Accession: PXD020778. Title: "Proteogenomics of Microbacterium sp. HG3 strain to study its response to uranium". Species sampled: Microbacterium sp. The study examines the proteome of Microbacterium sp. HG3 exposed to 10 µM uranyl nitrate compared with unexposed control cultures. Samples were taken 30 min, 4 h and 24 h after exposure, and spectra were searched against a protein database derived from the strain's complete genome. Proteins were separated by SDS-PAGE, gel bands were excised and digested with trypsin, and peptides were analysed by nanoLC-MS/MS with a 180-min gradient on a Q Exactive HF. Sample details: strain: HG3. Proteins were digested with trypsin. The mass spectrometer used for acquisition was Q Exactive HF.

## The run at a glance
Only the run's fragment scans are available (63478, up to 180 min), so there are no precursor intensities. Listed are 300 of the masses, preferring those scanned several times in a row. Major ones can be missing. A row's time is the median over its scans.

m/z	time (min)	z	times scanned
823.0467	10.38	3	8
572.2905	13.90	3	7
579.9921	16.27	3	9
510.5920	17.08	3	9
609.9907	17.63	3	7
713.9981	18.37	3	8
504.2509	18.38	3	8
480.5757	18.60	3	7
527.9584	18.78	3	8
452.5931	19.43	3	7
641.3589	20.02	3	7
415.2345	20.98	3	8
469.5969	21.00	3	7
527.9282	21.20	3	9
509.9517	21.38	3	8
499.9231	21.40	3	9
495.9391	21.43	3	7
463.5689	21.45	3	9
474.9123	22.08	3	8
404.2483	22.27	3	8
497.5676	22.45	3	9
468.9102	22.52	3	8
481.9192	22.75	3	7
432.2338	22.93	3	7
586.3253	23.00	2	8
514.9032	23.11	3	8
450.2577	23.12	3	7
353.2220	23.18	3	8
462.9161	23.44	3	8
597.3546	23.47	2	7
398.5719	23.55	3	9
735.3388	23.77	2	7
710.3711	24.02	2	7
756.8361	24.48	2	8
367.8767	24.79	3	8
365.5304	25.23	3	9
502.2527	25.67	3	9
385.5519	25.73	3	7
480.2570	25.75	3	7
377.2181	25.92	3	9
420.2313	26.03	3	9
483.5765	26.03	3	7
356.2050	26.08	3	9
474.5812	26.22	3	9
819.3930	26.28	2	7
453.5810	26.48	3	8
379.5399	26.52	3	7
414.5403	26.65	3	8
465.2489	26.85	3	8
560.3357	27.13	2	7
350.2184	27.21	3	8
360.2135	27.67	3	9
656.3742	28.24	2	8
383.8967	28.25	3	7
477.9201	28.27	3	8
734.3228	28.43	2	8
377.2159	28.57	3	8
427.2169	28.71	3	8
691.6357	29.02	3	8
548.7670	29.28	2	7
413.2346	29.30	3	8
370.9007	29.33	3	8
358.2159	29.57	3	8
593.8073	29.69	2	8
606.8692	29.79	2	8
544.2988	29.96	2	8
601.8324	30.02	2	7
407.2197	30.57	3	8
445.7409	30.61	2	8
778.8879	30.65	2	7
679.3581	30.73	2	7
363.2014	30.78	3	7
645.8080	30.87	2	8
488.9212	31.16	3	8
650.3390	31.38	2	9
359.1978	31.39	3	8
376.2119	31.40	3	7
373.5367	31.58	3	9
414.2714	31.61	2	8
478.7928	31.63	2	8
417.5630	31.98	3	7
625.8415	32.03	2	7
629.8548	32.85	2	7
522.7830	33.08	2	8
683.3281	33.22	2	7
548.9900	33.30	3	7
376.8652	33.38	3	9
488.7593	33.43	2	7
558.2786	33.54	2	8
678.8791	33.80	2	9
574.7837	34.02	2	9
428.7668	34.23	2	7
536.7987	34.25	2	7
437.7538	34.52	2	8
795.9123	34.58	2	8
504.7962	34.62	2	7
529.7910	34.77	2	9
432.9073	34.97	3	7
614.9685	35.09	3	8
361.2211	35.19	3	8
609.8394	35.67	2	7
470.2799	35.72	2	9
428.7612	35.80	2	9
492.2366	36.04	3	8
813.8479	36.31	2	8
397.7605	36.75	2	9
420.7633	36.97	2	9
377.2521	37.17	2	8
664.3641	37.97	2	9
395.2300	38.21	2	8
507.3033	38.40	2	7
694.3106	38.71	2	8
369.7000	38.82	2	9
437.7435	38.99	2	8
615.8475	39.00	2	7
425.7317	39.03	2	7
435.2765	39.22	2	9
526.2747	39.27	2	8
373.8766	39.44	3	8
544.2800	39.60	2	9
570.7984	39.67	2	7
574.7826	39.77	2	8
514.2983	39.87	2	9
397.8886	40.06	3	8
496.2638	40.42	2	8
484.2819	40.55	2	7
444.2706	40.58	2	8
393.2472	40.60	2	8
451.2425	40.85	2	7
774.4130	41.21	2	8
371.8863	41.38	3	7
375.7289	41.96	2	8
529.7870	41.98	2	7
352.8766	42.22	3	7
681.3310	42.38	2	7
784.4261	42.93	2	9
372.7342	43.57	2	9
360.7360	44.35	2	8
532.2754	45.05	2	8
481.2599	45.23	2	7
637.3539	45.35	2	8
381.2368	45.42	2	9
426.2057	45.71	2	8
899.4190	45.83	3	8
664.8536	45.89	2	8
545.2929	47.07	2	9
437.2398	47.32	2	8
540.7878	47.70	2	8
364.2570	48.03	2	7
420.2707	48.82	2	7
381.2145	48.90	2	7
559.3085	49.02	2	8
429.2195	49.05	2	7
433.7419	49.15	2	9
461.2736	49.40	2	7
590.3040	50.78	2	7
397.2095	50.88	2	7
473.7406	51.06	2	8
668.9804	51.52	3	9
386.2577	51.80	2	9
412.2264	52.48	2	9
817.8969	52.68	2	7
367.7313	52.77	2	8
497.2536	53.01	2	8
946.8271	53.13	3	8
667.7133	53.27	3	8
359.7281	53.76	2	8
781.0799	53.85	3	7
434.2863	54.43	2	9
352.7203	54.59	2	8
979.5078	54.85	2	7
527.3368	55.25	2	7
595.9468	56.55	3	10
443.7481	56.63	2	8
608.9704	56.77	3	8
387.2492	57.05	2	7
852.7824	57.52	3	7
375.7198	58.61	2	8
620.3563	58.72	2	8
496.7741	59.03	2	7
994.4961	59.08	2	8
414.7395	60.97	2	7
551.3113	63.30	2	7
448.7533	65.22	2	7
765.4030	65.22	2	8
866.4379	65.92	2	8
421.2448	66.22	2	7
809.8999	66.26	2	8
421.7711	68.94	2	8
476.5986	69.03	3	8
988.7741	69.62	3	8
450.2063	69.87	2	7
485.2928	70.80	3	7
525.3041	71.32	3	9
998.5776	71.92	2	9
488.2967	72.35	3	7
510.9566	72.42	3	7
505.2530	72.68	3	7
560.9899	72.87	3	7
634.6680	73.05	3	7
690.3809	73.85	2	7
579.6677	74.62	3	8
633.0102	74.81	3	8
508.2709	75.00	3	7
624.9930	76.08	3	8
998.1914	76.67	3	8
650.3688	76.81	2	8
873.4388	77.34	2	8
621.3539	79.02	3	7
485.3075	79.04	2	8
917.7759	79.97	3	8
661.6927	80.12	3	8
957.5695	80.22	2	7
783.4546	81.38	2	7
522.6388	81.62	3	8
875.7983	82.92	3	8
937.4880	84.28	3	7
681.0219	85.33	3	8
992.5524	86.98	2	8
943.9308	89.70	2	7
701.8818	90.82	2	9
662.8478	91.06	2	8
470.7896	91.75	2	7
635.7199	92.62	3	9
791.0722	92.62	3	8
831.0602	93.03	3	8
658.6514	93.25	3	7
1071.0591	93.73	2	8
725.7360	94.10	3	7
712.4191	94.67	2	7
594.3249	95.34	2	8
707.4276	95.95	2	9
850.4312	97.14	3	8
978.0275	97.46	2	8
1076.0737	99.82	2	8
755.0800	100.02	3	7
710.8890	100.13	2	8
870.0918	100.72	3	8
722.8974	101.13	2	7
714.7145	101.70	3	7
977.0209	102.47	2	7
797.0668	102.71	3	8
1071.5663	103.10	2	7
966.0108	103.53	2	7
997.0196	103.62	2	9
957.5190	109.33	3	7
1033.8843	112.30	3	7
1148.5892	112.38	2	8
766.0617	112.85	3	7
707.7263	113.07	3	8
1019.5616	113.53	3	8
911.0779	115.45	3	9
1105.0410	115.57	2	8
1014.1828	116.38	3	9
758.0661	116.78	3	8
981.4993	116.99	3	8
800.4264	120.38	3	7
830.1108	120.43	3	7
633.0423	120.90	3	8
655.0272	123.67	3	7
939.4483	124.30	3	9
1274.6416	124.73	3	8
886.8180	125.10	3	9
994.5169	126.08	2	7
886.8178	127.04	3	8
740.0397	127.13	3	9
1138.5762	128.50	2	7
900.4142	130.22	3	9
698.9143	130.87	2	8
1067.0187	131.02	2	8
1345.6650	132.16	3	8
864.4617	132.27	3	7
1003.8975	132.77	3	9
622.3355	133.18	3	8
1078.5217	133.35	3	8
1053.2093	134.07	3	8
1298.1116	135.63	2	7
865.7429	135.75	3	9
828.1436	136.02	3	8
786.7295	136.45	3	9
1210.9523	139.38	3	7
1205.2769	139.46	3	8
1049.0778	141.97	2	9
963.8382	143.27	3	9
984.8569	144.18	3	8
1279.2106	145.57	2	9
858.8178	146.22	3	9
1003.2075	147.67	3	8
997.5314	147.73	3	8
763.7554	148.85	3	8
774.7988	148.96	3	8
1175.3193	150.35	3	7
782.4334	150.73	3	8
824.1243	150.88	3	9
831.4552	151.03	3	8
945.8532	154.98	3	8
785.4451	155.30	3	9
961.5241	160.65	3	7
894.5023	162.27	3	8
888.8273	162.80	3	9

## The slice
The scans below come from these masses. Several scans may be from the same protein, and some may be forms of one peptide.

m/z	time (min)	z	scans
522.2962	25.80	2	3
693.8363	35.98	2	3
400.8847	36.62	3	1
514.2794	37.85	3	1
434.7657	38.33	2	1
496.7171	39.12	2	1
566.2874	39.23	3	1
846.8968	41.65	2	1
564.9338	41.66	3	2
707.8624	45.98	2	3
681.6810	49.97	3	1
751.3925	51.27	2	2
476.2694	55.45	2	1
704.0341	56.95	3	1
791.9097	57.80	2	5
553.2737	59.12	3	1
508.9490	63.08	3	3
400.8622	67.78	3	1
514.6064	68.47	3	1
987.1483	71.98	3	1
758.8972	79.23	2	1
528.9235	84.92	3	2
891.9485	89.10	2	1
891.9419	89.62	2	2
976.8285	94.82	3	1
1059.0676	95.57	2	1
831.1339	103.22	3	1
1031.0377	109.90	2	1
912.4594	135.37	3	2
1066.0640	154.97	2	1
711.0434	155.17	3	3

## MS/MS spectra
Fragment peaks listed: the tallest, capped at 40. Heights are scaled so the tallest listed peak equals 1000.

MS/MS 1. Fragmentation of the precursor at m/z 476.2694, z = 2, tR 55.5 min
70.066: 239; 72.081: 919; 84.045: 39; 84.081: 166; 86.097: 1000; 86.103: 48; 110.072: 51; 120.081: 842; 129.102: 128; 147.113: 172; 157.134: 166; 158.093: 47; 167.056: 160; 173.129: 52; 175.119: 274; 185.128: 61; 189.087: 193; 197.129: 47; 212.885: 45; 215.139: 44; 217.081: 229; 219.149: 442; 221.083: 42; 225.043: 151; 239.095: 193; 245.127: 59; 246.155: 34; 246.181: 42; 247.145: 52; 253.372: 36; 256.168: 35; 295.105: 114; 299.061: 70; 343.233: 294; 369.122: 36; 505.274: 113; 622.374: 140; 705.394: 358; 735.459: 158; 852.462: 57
Putative peptide: VFGASFPVK
Reliability: 99%
Fragment assignments: 147.113 y(1) | 246.181 y(2) | 343.233 y(3) | 705.394 y(7) | 852.462 y(8) | 247.145 b(2) | 129.102 y(1)-H2O | 219.149 a(2) | 197.129 PV internal | 245.127 FP internal | 70.066 immonium P | 72.081 immonium V | 84.081 immonium K-NH3 | 120.081 immonium F

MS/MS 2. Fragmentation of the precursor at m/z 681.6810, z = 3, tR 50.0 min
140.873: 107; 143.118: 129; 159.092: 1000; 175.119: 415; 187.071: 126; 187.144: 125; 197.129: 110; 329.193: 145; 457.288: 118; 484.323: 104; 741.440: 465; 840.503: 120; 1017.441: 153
Putative peptide: MGSGKGSPEWWVANVKPGR
Reliability: 90%
Fragment assignments: 175.119 y(1) | 329.193 y(3) | 457.288 y(4) | 741.440 y(7) | 840.503 y(8) | 1017.441 b(10) | 159.092 immonium W

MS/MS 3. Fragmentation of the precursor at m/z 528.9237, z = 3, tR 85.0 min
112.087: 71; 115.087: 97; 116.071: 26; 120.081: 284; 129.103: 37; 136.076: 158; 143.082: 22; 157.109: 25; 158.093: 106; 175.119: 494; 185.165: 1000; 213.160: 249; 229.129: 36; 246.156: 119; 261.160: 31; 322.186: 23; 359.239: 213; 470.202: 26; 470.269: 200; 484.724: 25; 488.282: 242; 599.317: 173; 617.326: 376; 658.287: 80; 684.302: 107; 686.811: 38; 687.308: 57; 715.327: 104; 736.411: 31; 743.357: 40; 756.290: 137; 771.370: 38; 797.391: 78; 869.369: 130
Putative peptide: VLFEVAGVDEELAR, carrying a calcium ion in place of two protons (+37.947 Da) at an undetermined site
Reliability: 90%
Fragment assignments: 175.119 y(1) | 246.156 y(2) | 359.239 y(3) | 488.282 y(4) | 617.326 y(5) | 869.369 y(7) | 686.811 y(12)²⁺ | 213.160 b(2) | 157.109 y(1)-H2O | 158.093 y(1)-NH3 | 229.129 y(2)-NH3 | 470.269 y(4)-H2O | 599.317 y(5)-H2O | 185.165 a(2) | 261.160 LF internal | 112.087 immonium R-NH3 | 120.081 immonium F | 687.308 y(12)²⁺ isotope

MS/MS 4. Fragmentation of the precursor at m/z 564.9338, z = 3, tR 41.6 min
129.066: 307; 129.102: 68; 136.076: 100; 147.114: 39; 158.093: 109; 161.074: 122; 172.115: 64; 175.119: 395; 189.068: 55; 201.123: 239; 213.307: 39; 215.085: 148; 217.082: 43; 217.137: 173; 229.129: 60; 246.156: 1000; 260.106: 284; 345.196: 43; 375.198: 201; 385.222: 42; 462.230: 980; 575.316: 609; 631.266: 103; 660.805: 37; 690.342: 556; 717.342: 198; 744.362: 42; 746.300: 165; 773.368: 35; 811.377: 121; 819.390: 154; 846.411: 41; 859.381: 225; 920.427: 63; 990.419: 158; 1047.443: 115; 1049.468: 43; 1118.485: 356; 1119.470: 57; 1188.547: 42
Putative peptide: AGMLDRETEDLSEAR
Reliability: 99%
Fragment assignments: 175.119 y(1) | 246.156 y(2) | 375.198 y(3) | 462.230 y(4) | 575.316 y(5) | 690.342 y(6) | 819.390 y(7) | 920.427 y(8) | 1049.468 y(9) | 660.805 y(11)²⁺ | 717.342 y(12)²⁺ | 811.377 y(14)²⁺ | 129.066 b(2) | 260.106 b(3) | 773.368 b(7) | 1118.485 b(10) | 158.093 y(1)-NH3 | 229.129 y(2)-NH3 | 1188.547 y(10)-NH3 | 161.074 GM-CO internal | 189.068 GM internal | 201.123 LS internal | 217.082 SE internal | 385.222 LDR internal

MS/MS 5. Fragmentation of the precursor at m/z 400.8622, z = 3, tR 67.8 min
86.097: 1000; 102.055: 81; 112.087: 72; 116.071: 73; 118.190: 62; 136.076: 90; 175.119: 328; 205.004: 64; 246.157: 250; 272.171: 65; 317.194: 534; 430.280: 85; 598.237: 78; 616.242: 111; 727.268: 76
Putative peptide: HVMEC(+57.02)NLAAR
Reliability: 90%
Fragment assignments: 175.119 y(1) | 246.157 y(2) | 317.194 y(3) | 430.280 y(4) | 86.097 immonium L/I | 102.055 immonium E | 112.087 immonium R-NH3

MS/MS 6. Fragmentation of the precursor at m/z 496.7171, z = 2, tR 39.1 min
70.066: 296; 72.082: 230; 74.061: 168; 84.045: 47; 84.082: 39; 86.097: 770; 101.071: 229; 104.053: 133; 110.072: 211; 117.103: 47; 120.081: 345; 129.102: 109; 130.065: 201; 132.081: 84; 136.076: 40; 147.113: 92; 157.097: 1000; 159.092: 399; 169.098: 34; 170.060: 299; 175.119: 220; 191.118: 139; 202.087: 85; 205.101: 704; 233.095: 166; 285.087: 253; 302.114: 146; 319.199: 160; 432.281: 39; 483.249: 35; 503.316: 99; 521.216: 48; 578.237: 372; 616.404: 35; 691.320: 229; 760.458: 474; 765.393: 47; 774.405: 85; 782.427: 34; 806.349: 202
Putative peptide: WDIGGC(+57.02)ER
Reliability: 99%
Fragment assignments: 175.119 y(1) | 521.216 y(4) | 578.237 y(5) | 691.320 y(6) | 806.349 y(7) | 302.114 b(2) | 84.045 immonium E-H2O | 86.097 immonium L/I | 159.092 immonium W
Likely also present: TMGSLALTAK, charge 2, m/z 496.78; its peaks: 147.113 y(1) | 233.095 b(2) | 319.199 y(3) | 432.281 y(4) | 616.404 y(6) | 760.458 y(8)

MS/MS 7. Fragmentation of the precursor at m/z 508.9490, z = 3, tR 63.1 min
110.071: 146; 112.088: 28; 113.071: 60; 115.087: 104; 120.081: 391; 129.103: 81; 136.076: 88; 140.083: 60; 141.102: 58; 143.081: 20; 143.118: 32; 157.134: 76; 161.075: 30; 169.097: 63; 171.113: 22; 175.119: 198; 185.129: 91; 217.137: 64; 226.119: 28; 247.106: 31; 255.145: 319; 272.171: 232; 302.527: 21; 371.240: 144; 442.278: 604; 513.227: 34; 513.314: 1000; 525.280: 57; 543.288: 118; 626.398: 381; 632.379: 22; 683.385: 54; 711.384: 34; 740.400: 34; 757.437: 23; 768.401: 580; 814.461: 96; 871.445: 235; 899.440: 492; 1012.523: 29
Putative peptide: GRELSPAGMLAAVPR
Reliability: 99%
Fragment assignments: 175.119 y(1) | 272.171 y(2) | 371.240 y(3) | 442.278 y(4) | 513.314 y(5) | 626.398 y(6) | 757.437 y(7) | 814.461 y(8) | 543.288 b(5) | 711.384 b(7) | 768.401 b(8) | 899.440 b(9) | 1012.523 b(10) | 255.145 y(2)-NH3 | 525.280 b(5)-H2O | 683.385 a(7) | 740.400 a(8) | 871.445 a(9) | 115.087 AA-CO internal | 141.102 PA-CO internal | 143.081 AA internal | 143.118 AV-CO internal | 157.134 LA-CO internal | 169.097 PA internal | 171.113 AV internal | 185.129 LA internal | 226.119 PAG internal | 112.088 immonium R-NH3

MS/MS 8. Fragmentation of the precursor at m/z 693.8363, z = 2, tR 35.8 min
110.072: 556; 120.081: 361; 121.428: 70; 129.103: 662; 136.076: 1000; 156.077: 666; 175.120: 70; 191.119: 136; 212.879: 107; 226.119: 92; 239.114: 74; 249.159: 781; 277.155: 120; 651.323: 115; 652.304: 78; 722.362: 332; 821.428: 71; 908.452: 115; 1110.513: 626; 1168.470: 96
Putative peptide: YLDSSVAYQGAGR
Reliability: 99%
Fragment assignments: 175.120 y(1) | 651.323 y(6) | 722.362 y(7) | 821.428 y(8) | 908.452 y(9) | 1110.513 y(11) | 277.155 b(2) | 249.159 a(2) | 136.076 immonium Y

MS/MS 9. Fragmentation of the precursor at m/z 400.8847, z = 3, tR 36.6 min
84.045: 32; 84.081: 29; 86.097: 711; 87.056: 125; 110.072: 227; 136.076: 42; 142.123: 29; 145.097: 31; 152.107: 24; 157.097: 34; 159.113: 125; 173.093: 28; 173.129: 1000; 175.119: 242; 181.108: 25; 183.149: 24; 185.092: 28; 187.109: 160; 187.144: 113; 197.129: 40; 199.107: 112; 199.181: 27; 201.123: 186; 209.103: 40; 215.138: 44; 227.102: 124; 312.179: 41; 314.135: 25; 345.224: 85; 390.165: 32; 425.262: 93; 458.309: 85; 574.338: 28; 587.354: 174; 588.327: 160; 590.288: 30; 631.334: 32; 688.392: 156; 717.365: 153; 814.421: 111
Putative peptide: SLVSPEYLHR
Reliability: 99%
Fragment assignments: 175.119 y(1) | 312.179 y(2) | 425.262 y(3) | 588.327 y(4) | 717.365 y(5) | 814.421 y(6) | 201.123 b(2) | 173.129 a(2) | 157.097 SP-CO internal | 159.113 VS-CO internal | 185.092 SP internal | 187.109 VS internal | 199.107 PE-CO internal | 227.102 PE internal | 314.135 SPE internal | 390.165 PEY internal | 84.045 immonium E-H2O | 86.097 immonium L/I | 110.072 immonium H | 136.076 immonium Y

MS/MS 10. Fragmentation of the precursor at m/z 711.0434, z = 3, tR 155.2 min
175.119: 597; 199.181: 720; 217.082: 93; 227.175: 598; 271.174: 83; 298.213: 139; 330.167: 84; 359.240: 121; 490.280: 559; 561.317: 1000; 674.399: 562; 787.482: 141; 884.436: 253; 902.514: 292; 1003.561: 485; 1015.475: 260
Putative peptide: ILAVDDEQMLTDLLAMALR
Reliability: 99%
Fragment assignments: 175.119 y(1) | 359.240 y(3) | 490.280 y(4) | 561.317 y(5) | 674.399 y(6) | 787.482 y(7) | 902.514 y(8) | 1003.561 y(9) | 227.175 b(2) | 298.213 b(3) | 884.436 b(8) | 1015.475 b(9) | 271.174 y(2)-NH3 | 199.181 a(2) | 217.082 TD internal | 330.167 LTD internal

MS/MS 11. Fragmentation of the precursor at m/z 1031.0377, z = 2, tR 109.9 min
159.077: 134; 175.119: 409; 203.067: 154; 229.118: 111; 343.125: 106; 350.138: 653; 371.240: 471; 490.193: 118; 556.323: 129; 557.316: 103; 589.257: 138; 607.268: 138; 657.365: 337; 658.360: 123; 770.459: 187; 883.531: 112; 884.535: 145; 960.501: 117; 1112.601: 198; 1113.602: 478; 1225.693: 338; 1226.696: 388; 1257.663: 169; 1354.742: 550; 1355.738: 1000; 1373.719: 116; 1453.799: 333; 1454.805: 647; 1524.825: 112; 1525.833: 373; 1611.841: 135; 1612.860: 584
Putative peptide: unknown
A peptide near this m/z would explain some peaks: SDFVSAVELNDLLTGGAPVR, charge 2, m/z 1030.53; its peaks: 175.119 y(1) | 203.067 b(2) | 350.138 b(3) | 371.240 y(3) | 556.323 y(6) | 607.268 b(6) | 657.365 y(7) | 883.531 y(9) | 1112.601 y(11) | 1225.693 y(12) | 1453.799 y(14)

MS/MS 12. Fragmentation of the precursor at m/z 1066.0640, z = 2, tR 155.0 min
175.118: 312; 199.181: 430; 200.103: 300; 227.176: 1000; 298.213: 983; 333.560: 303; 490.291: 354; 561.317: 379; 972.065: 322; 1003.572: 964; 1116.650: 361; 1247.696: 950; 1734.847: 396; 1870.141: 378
The same neutral mass as scan 10, in a different charge state and at about the same time. The peaks in common include that scan's b(2), b(3), y(1), y(5) and y(9).
Putative peptide: ILAVDDEQMLTDLLAMALR
Reliability: 90%
Fragment assignments: 175.118 y(1) | 561.317 y(5) | 1003.572 y(9) | 1116.650 y(10) | 1247.696 y(11) | 1734.847 y(15) | 227.176 b(2) | 298.213 b(3) | 199.181 a(2)

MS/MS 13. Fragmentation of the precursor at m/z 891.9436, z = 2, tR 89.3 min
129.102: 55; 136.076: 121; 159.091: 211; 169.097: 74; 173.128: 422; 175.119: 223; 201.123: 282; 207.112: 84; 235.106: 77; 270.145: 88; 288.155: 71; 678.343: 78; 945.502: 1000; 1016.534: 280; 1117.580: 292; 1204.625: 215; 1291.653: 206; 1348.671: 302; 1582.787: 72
Putative peptide: TVSFGSSTAPAVIAGMMR
Reliability: 90%
Fragment assignments: 175.119 y(1) | 678.343 y(6) | 945.502 y(9) | 1016.534 y(10) | 1117.580 y(11) | 1204.625 y(12) | 1291.653 y(13) | 1348.671 y(14) | 1582.787 y(16) | 201.123 b(2) | 288.155 b(3) | 270.145 b(3)-H2O | 173.128 a(2) | 169.097 AP internal | 207.112 SF-CO internal | 235.106 SF internal

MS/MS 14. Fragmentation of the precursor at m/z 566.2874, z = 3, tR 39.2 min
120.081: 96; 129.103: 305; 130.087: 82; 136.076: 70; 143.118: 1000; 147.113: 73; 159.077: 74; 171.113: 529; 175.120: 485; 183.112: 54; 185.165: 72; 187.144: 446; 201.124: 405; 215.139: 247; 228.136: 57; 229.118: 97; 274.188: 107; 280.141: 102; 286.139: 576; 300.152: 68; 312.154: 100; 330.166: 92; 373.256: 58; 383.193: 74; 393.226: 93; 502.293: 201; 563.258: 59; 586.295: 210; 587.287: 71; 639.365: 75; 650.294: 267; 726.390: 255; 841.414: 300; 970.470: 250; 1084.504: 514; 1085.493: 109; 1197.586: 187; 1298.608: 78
Putative peptide: VADLTLNEDSHEVVR
Reliability: 99%
Fragment assignments: 175.120 y(1) | 274.188 y(2) | 373.256 y(3) | 502.293 y(4) | 639.365 y(5) | 726.390 y(6) | 841.414 y(7) | 970.470 y(8) | 1084.504 y(9) | 1197.586 y(10) | 171.113 b(2) | 286.139 b(3) | 143.118 a(2) | 187.144 LT-CO internal | 201.124 DL-CO internal | 215.139 LT internal | 228.136 LN internal | 229.118 DL internal | 312.154 DLT-H2O internal | 330.166 DLT internal
Likely also present: AAHLPITTGAISSPM(+15.99)GR, charge 3, m/z 565.97; its peaks: 280.141 b(3) | 393.226 b(4) | 563.258 y(5) | 650.294 y(6)

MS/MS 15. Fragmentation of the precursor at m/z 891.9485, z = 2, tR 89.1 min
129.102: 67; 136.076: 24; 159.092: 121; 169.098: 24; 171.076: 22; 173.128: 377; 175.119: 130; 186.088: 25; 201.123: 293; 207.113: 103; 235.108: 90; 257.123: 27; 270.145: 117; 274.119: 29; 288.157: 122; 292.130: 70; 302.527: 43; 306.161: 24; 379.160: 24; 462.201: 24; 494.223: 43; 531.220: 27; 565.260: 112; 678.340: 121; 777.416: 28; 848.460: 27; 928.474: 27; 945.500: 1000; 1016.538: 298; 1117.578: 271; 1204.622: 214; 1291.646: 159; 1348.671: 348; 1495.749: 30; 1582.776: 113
The same precursor as scan 13 and at about the same time. Shared peaks include scan 13's y(6), y(9), y(10), y(11), y(12), y(13), y(14) and y(16).
Putative peptide: TVSFGSSTAPAVIAGMMR
Reliability: 99%
Fragment assignments: 175.119 y(1) | 306.161 y(2) | 494.223 y(4) | 565.260 y(5) | 678.340 y(6) | 777.416 y(7) | 848.460 y(8) | 945.500 y(9) | 1016.538 y(10) | 1117.578 y(11) | 1204.622 y(12) | 1291.646 y(13) | 1348.671 y(14) | 1495.749 y(15) | 1582.776 y(16) | 201.123 b(2) | 288.157 b(3) | 928.474 y(9)-NH3 | 270.145 b(3)-H2O | 173.128 a(2) | 169.098 AP internal | 207.113 SF-CO internal | 235.108 SF internal | 274.119 SFG-H2O internal | 292.130 SFG internal | 379.160 SFGS internal

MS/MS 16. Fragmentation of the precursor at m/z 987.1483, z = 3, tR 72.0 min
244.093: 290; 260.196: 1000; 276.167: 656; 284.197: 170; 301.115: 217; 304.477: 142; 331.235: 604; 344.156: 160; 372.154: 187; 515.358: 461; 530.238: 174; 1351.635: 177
Putative peptide: GADGAWGLATEDEGRRPQTTMEDLAALK
Reliability: 60%
Next best: anything else (40%)
Fragment assignments: 260.196 y(2) | 331.235 y(3) | 515.358 y(5) | 244.093 b(3) | 301.115 b(4) | 372.154 b(5) | 344.156 a(5)

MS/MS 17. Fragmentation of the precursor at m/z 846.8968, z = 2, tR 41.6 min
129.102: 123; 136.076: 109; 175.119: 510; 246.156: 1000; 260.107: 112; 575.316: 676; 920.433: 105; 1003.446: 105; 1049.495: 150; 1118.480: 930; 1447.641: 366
Same neutral mass as scan 4, in a different charge state and at about the same time. Recurring here: scan 4's b(3), b(10), y(1), y(2), y(5) and y(8).
Putative peptide: AGMLDRETEDLSEAR
Reliability: 99%
Fragment assignments: 175.119 y(1) | 246.156 y(2) | 575.316 y(5) | 920.433 y(8) | 260.107 b(3) | 1003.446 b(9) | 1118.480 b(10) | 1447.641 b(13)

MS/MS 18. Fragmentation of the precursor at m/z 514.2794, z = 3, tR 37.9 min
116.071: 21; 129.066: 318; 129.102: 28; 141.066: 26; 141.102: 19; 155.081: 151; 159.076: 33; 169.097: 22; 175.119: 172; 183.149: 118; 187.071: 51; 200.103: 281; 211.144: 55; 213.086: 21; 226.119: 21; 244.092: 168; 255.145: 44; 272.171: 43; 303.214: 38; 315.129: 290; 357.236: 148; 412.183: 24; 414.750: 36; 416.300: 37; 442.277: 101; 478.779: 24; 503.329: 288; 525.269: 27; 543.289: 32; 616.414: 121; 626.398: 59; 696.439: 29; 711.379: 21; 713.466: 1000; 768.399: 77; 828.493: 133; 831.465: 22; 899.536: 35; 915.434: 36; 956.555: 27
Against scan 7, this peptide measures about 15.99 Da heavier. Shared peaks include that scan's b(5), b(7), b(8), y(1), y(2), y(4) and y(6). Shifted by that mass: that scan's b(9) to 915.434.
Putative peptide: GRELSPAGM(+15.99)LAAVPR
Reliability: 90%
Fragment assignments: 175.119 y(1) | 272.171 y(2) | 442.277 y(4) | 626.398 y(6) | 543.289 b(5) | 711.379 b(7) | 768.399 b(8) | 915.434 b(9) | 255.145 y(2)-NH3

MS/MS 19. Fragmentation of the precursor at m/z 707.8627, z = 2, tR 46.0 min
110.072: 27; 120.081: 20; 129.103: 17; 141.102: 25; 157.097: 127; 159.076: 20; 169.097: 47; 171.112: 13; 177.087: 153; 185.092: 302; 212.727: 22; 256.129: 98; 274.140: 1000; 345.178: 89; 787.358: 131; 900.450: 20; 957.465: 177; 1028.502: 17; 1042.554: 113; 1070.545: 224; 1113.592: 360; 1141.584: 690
Putative peptide: GTVREEDLGLAPSA
Reliability: 99%
Fragment assignments: 177.087 y(2) | 274.140 y(3) | 345.178 y(4) | 159.076 b(2) | 787.358 b(7) | 900.450 b(8) | 957.465 b(9) | 1070.545 b(10) | 1141.584 b(11) | 256.129 y(3)-H2O | 1042.554 a(10) | 1113.592 a(11) | 141.102 AP-CO internal | 157.097 PS-CO internal | 169.097 AP internal | 171.112 LG internal | 185.092 PS internal

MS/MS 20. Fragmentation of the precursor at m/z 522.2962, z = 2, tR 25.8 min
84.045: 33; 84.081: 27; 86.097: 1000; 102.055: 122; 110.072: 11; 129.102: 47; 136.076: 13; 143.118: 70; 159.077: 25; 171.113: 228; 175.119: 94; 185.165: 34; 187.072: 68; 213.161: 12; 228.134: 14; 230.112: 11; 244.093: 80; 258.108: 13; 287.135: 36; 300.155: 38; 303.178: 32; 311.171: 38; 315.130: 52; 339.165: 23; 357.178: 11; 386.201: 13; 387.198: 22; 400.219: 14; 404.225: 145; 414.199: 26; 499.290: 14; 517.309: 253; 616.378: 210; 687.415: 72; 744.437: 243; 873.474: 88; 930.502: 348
Putative peptide: IGEGAVITQR
Reliability: 99%
Fragment assignments: 175.119 y(1) | 303.178 y(2) | 404.225 y(3) | 517.309 y(4) | 616.378 y(5) | 687.415 y(6) | 744.437 y(7) | 873.474 y(8) | 930.502 y(9) | 171.113 b(2) | 300.155 b(3) | 357.178 b(4) | 387.198 y(3)-NH3 | 339.165 b(4)-H2O | 143.118 a(2) | 159.077 GE-CO internal | 185.165 VI-CO internal | 187.072 GE internal | 213.161 VI internal | 228.134 GAV internal | 230.112 TQ internal | 244.093 GEG internal | 258.108 EGA internal | 315.130 GEGA internal | 84.045 immonium E-H2O | 86.097 immonium L/I | 102.055 immonium E

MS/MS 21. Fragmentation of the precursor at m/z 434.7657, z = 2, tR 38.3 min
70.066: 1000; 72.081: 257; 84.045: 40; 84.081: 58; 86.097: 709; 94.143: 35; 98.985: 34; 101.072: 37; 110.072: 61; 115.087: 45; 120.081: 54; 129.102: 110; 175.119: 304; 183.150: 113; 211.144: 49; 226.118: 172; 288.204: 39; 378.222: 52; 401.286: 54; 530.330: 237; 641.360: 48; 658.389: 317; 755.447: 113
Putative peptide: LPQELIR
Reliability: 99%
Fragment assignments: 175.119 y(1) | 288.204 y(2) | 401.286 y(3) | 530.330 y(4) | 658.389 y(5) | 755.447 y(6) | 378.222 y(6)²⁺ | 211.144 b(2) | 641.360 y(5)-NH3 | 183.150 a(2) | 226.118 PQ internal | 70.066 immonium P | 84.045 immonium E-H2O | 86.097 immonium L/I | 101.072 immonium Q

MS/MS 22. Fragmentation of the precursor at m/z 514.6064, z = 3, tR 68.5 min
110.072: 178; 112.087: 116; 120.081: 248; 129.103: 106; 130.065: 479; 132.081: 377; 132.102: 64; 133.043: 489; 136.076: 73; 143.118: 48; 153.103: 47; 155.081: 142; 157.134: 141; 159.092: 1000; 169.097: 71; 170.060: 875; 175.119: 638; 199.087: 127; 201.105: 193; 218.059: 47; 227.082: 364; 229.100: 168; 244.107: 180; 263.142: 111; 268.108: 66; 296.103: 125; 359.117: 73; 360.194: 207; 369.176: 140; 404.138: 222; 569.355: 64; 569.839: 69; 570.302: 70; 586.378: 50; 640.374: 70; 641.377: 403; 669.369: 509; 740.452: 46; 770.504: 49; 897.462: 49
Putative peptide: WGC(+57.02)PGVDALAALRR
Reliability: 90%
Fragment assignments: 175.119 y(1) | 586.378 y(5) | 770.504 y(7) | 569.839 y(11)²⁺ | 244.107 b(2) | 404.138 b(3) | 569.355 y(5)-NH3 | 369.176 PGVD internal | 112.087 immonium R-NH3 | 133.043 immonium C(cam) | 159.092 immonium W

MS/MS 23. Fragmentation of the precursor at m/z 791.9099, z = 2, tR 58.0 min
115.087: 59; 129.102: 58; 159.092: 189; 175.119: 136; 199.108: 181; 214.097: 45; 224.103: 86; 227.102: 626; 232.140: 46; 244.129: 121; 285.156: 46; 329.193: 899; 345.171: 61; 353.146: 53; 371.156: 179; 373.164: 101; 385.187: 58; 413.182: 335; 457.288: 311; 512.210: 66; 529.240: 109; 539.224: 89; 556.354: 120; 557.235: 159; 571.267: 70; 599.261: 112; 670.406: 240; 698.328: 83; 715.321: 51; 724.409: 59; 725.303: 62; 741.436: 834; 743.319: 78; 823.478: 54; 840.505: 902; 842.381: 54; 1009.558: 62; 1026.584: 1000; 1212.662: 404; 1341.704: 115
Compared with scan 2, this peptide measures about 460.22 Da lighter. Shared peaks include scan 2's y(1), y(3), y(4), y(7) and y(8). Shifted by that mass: scan 2's b(10) to 557.235 (b(5) here).
Putative peptide: GSPEWWVANVKPGR
Reliability: 99%
Fragment assignments: 175.119 y(1) | 232.140 y(2) | 329.193 y(3) | 457.288 y(4) | 556.354 y(5) | 741.436 y(7) | 840.505 y(8) | 1026.584 y(9) | 1212.662 y(10) | 1341.704 y(11) | 371.156 b(4) | 557.235 b(5) | 743.319 b(6) | 842.381 b(7) | 724.409 y(7)-NH3 | 823.478 y(8)-NH3 | 1009.558 y(9)-NH3 | 224.103 b(3)-H2O | 353.146 b(4)-H2O | 539.224 b(5)-H2O | 725.303 b(6)-H2O | 529.240 a(5) | 715.321 a(6) | 199.108 PE-CO internal | 227.102 PE internal | 285.156 VAN internal | 345.171 WW-CO internal | 373.164 WW internal | 413.182 PEW internal | 599.261 PEWW internal | 698.328 PEWWV internal | 159.092 immonium W

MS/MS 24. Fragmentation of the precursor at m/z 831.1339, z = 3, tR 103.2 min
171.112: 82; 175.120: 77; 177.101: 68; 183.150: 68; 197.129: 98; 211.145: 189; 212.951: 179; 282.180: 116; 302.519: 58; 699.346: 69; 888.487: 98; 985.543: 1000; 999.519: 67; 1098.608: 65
Putative peptide: AVSEAIANSGVPLAILPSGTGNLLAR
Reliability: 60%
Next best: anything else (40%)
Fragment assignments: 175.120 y(1) | 888.487 y(9) | 985.543 y(10) | 1098.608 y(11) | 171.112 b(2) | 999.519 b(11) | 183.150 PL-CO internal | 197.129 VP internal | 211.145 PL internal | 282.180 PLA internal

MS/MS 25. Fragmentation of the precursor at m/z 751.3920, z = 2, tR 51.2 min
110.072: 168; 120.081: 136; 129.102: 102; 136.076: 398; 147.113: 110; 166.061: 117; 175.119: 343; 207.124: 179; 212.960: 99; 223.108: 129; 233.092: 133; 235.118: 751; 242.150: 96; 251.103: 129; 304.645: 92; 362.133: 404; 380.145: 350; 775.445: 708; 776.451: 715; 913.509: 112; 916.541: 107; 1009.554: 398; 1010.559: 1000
Putative peptide: YSELPHPAYVLGR
Reliability: 90%
Fragment assignments: 175.119 y(1) | 775.445 y(7) | 1009.554 y(9) | 251.103 b(2) | 380.145 b(3) | 233.092 b(2)-H2O | 362.133 b(3)-H2O | 223.108 a(2) | 207.124 PH-CO internal | 235.118 PH internal | 110.072 immonium H | 136.076 immonium Y | 776.451 y(7) isotope

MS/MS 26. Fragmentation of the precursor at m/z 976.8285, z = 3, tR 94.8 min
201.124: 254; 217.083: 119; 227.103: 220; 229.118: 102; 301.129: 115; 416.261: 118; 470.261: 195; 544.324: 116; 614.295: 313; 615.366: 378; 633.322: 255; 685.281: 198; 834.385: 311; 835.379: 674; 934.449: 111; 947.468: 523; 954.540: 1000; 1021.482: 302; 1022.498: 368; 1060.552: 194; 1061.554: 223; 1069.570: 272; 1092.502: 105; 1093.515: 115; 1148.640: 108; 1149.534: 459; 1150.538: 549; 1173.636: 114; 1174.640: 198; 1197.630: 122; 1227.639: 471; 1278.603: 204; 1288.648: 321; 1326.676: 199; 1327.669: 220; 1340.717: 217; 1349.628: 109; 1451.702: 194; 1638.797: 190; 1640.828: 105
Putative peptide: HHAEIYGILLDPSREQDPEIAQQLR
Reliability: 90%
Fragment assignments: 416.261 y(3) | 544.324 y(4) | 615.366 y(5) | 954.540 y(8) | 1069.570 y(9) | 1197.630 y(10) | 1326.676 y(11) | 1327.669 y(11) isotope
Likely also present: EVWQLHLGAIDTLTAQGASVSDSEIER, charge 3, m/z 975.82; its peaks: 229.118 b(2) | 633.322 y(5) | 835.379 y(7) | 934.449 y(8) | 1021.482 y(9)

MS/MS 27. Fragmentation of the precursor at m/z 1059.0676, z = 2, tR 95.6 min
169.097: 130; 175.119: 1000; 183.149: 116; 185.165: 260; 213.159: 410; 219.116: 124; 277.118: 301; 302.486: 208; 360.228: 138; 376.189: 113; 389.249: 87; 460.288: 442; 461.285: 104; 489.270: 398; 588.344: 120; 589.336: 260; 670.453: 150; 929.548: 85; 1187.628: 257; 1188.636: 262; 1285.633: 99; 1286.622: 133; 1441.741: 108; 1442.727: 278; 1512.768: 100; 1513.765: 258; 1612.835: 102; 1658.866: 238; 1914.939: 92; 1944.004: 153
Putative peptide: VLFEVAGVDEELAREALTR
Reliability: 99%
Fragment assignments: 175.119 y(1) | 389.249 y(3) | 460.288 y(4) | 589.336 y(5) | 929.548 y(8) | 1187.628 y(10) | 213.159 b(2) | 360.228 b(3) | 489.270 b(4) | 588.344 b(5) | 1285.633 y(11)-NH3 | 1441.741 y(13)-NH3 | 1512.768 y(14)-NH3 | 185.165 a(2) | 277.118 FE internal | 376.189 FEV internal | 1188.636 y(10) isotope

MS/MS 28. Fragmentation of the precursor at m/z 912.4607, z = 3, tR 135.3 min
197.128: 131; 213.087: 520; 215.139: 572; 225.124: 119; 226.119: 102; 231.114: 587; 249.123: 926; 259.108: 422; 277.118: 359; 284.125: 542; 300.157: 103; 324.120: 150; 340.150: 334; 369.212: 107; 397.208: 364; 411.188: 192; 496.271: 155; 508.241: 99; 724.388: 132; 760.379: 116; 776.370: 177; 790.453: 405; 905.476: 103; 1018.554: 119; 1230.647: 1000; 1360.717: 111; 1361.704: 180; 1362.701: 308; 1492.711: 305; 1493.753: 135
Putative peptide: EFEPDALVLDIMMPDLDGMSVLKR isolated at M+1
Reliability: 70%
Next best: EFEPDALVLDIMMPDLDGM(+15.99)AVLKR isolated at M+1 (20%)
Fragment assignments (best match): 790.453 y(7) | 905.476 y(8) | 1018.554 y(9) | 1230.647 y(11) | 1361.704 y(12) | 1492.711 y(13) | 277.118 b(2) | 259.108 b(2)-H2O | 249.123 a(2) | 213.087 PD internal | 496.271 PDALV internal | 1362.701 y(12) isotope

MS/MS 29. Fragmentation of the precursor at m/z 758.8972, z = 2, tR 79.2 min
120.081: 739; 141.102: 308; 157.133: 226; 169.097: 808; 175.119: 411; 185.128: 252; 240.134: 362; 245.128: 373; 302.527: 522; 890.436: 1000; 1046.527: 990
Putative peptide: not identified

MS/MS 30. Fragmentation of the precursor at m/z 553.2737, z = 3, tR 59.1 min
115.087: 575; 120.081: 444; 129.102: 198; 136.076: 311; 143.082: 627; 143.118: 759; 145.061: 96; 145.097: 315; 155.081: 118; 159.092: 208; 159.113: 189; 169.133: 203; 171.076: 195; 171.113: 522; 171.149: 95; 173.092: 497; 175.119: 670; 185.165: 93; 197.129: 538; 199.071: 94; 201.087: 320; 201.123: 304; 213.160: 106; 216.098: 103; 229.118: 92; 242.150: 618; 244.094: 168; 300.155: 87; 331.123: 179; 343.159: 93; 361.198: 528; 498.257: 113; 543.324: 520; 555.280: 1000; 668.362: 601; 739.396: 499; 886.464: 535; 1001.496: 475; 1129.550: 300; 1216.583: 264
Putative peptide: AAVAESGADFAIGHWR
Reliability: 99%
Fragment assignments: 175.119 y(1) | 361.198 y(2) | 498.257 y(3) | 555.280 y(4) | 668.362 y(5) | 739.396 y(6) | 886.464 y(7) | 1001.496 y(8) | 1129.550 y(10) | 1216.583 y(11) | 143.082 b(2) | 242.150 b(3) | 115.087 a(2) | 143.118 AV-CO internal | 145.061 SG internal | 171.113 AV internal | 173.092 AE-CO internal | 201.087 AE internal | 216.098 SGA internal | 244.094 GAD internal | 300.155 VAE internal | 331.123 SGAD internal | 120.081 immonium F | 159.092 immonium W

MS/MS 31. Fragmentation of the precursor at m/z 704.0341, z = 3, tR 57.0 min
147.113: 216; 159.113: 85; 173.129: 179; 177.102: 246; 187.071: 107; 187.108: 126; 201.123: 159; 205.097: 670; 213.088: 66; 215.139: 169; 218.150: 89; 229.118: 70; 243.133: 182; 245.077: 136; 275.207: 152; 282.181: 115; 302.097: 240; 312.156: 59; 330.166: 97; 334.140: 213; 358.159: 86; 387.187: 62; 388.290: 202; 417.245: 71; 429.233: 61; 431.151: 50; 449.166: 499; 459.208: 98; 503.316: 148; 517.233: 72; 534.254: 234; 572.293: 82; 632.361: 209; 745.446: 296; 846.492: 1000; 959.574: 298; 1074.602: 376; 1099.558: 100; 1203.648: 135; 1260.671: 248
Putative peptide: unidentified

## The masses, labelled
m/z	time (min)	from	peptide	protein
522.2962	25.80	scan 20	IGEGAVITQR	hisD
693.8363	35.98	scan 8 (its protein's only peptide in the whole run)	YLDSSVAYQGAGR	tmk (rests on one peptide)
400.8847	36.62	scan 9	SLVSPEYLHR	-
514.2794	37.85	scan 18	GRELSPAGM(+15.99)LAAVPR	hisD
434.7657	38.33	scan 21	LPQELIR	-
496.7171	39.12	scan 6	WDIGGC(+57.02)ER	DUF262 domain-containing protein (A0AAJ5VE26)
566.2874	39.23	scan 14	VADLTLNEDSHEVVR	Response regulator transcription factor (A0AAD3X1P4)
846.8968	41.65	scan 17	AGMLDRETEDLSEAR	-
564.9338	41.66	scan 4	AGMLDRETEDLSEAR	-
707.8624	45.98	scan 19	GTVREEDLGLAPSA	-
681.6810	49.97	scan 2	MGSGKGSPEWWVANVKPGR	rplP
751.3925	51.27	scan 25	YSELPHPAYVLGR	DUF262 domain-containing protein (A0AAJ5VE26)
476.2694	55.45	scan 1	VFGASFPVK	DUF262 domain-containing protein (A0AAJ5VE26)
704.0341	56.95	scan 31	not assigned	-
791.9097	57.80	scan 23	GSPEWWVANVKPGR	rplP
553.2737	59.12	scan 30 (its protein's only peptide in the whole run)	AAVAESGADFAIGHWR	folP (rests on one peptide)
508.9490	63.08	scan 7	GRELSPAGMLAAVPR	hisD
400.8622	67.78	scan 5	HVMEC(+57.02)NLAAR	-
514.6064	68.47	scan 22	WGC(+57.02)PGVDALAALRR	-
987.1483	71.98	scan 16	GADGAWGLATEDEGRRPQTTMEDLAALK (uncertain)	-
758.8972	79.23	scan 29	not assigned	-
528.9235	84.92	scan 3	VLFEVAGVDEELAR, carrying a calcium ion in place of two protons (+37.947 Da) at an undetermined site	rplP
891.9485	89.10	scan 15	TVSFGSSTAPAVIAGMMR	-
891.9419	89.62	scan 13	TVSFGSSTAPAVIAGMMR	-
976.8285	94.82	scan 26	HHAEIYGILLDPSREQDPEIAQQLR	DUF262 domain-containing protein (A0AAJ5VE26)
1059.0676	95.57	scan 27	VLFEVAGVDEELAREALTR	rplP
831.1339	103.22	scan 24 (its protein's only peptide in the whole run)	AVSEAIANSGVPLAILPSGTGNLLAR (uncertain)	Sphingosine kinase (A0AAD3ZY96), if the peptide is right (rests on one peptide)
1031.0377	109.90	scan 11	not assigned	-
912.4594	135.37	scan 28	EFEPDALVLDIMMPDLDGMSVLKR isolated at M+1 (uncertain)	Response regulator transcription factor (A0AAD3X1P4), if the peptide is right
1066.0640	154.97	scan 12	ILAVDDEQMLTDLLAMALR	Response regulator transcription factor (A0AAD3X1P4)
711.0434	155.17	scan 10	ILAVDDEQMLTDLLAMALR	Response regulator transcription factor (A0AAD3X1P4)

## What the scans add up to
- Scans 1, 6, 25 and 26: 4 peptides of DUF262 domain-containing protein (PWF71_07480, A0AAJ5VE26, Microbacterium maritypicum). These scans cover residues 36-43, 294-318, 407-419 and 483-491 of its 667 residues.
- Scans 2, 3, 23 and 27: 4 peptides of 50S ribosomal protein L16 (rplP, A0ACD4B4L4, Microbacterium maritypicum). These scans cover residues 83-120 of its 139 residues.
- Scans 7, 18 and 20: 2 peptides of Histidinol dehydrogenase (hisD, A0AAD3X611, Microbacterium maritypicum). These scans cover residues 8-22 and 109-118 of its 434 residues.
- Scans 10, 12 and 14: 2 peptides of Response regulator transcription factor (F6W70_14955, A0AAD3X1P4, Microbacterium maritypicum). These scans cover residues 18-36 and 148-162 of its 242 residues. Scan 28 may belong here too.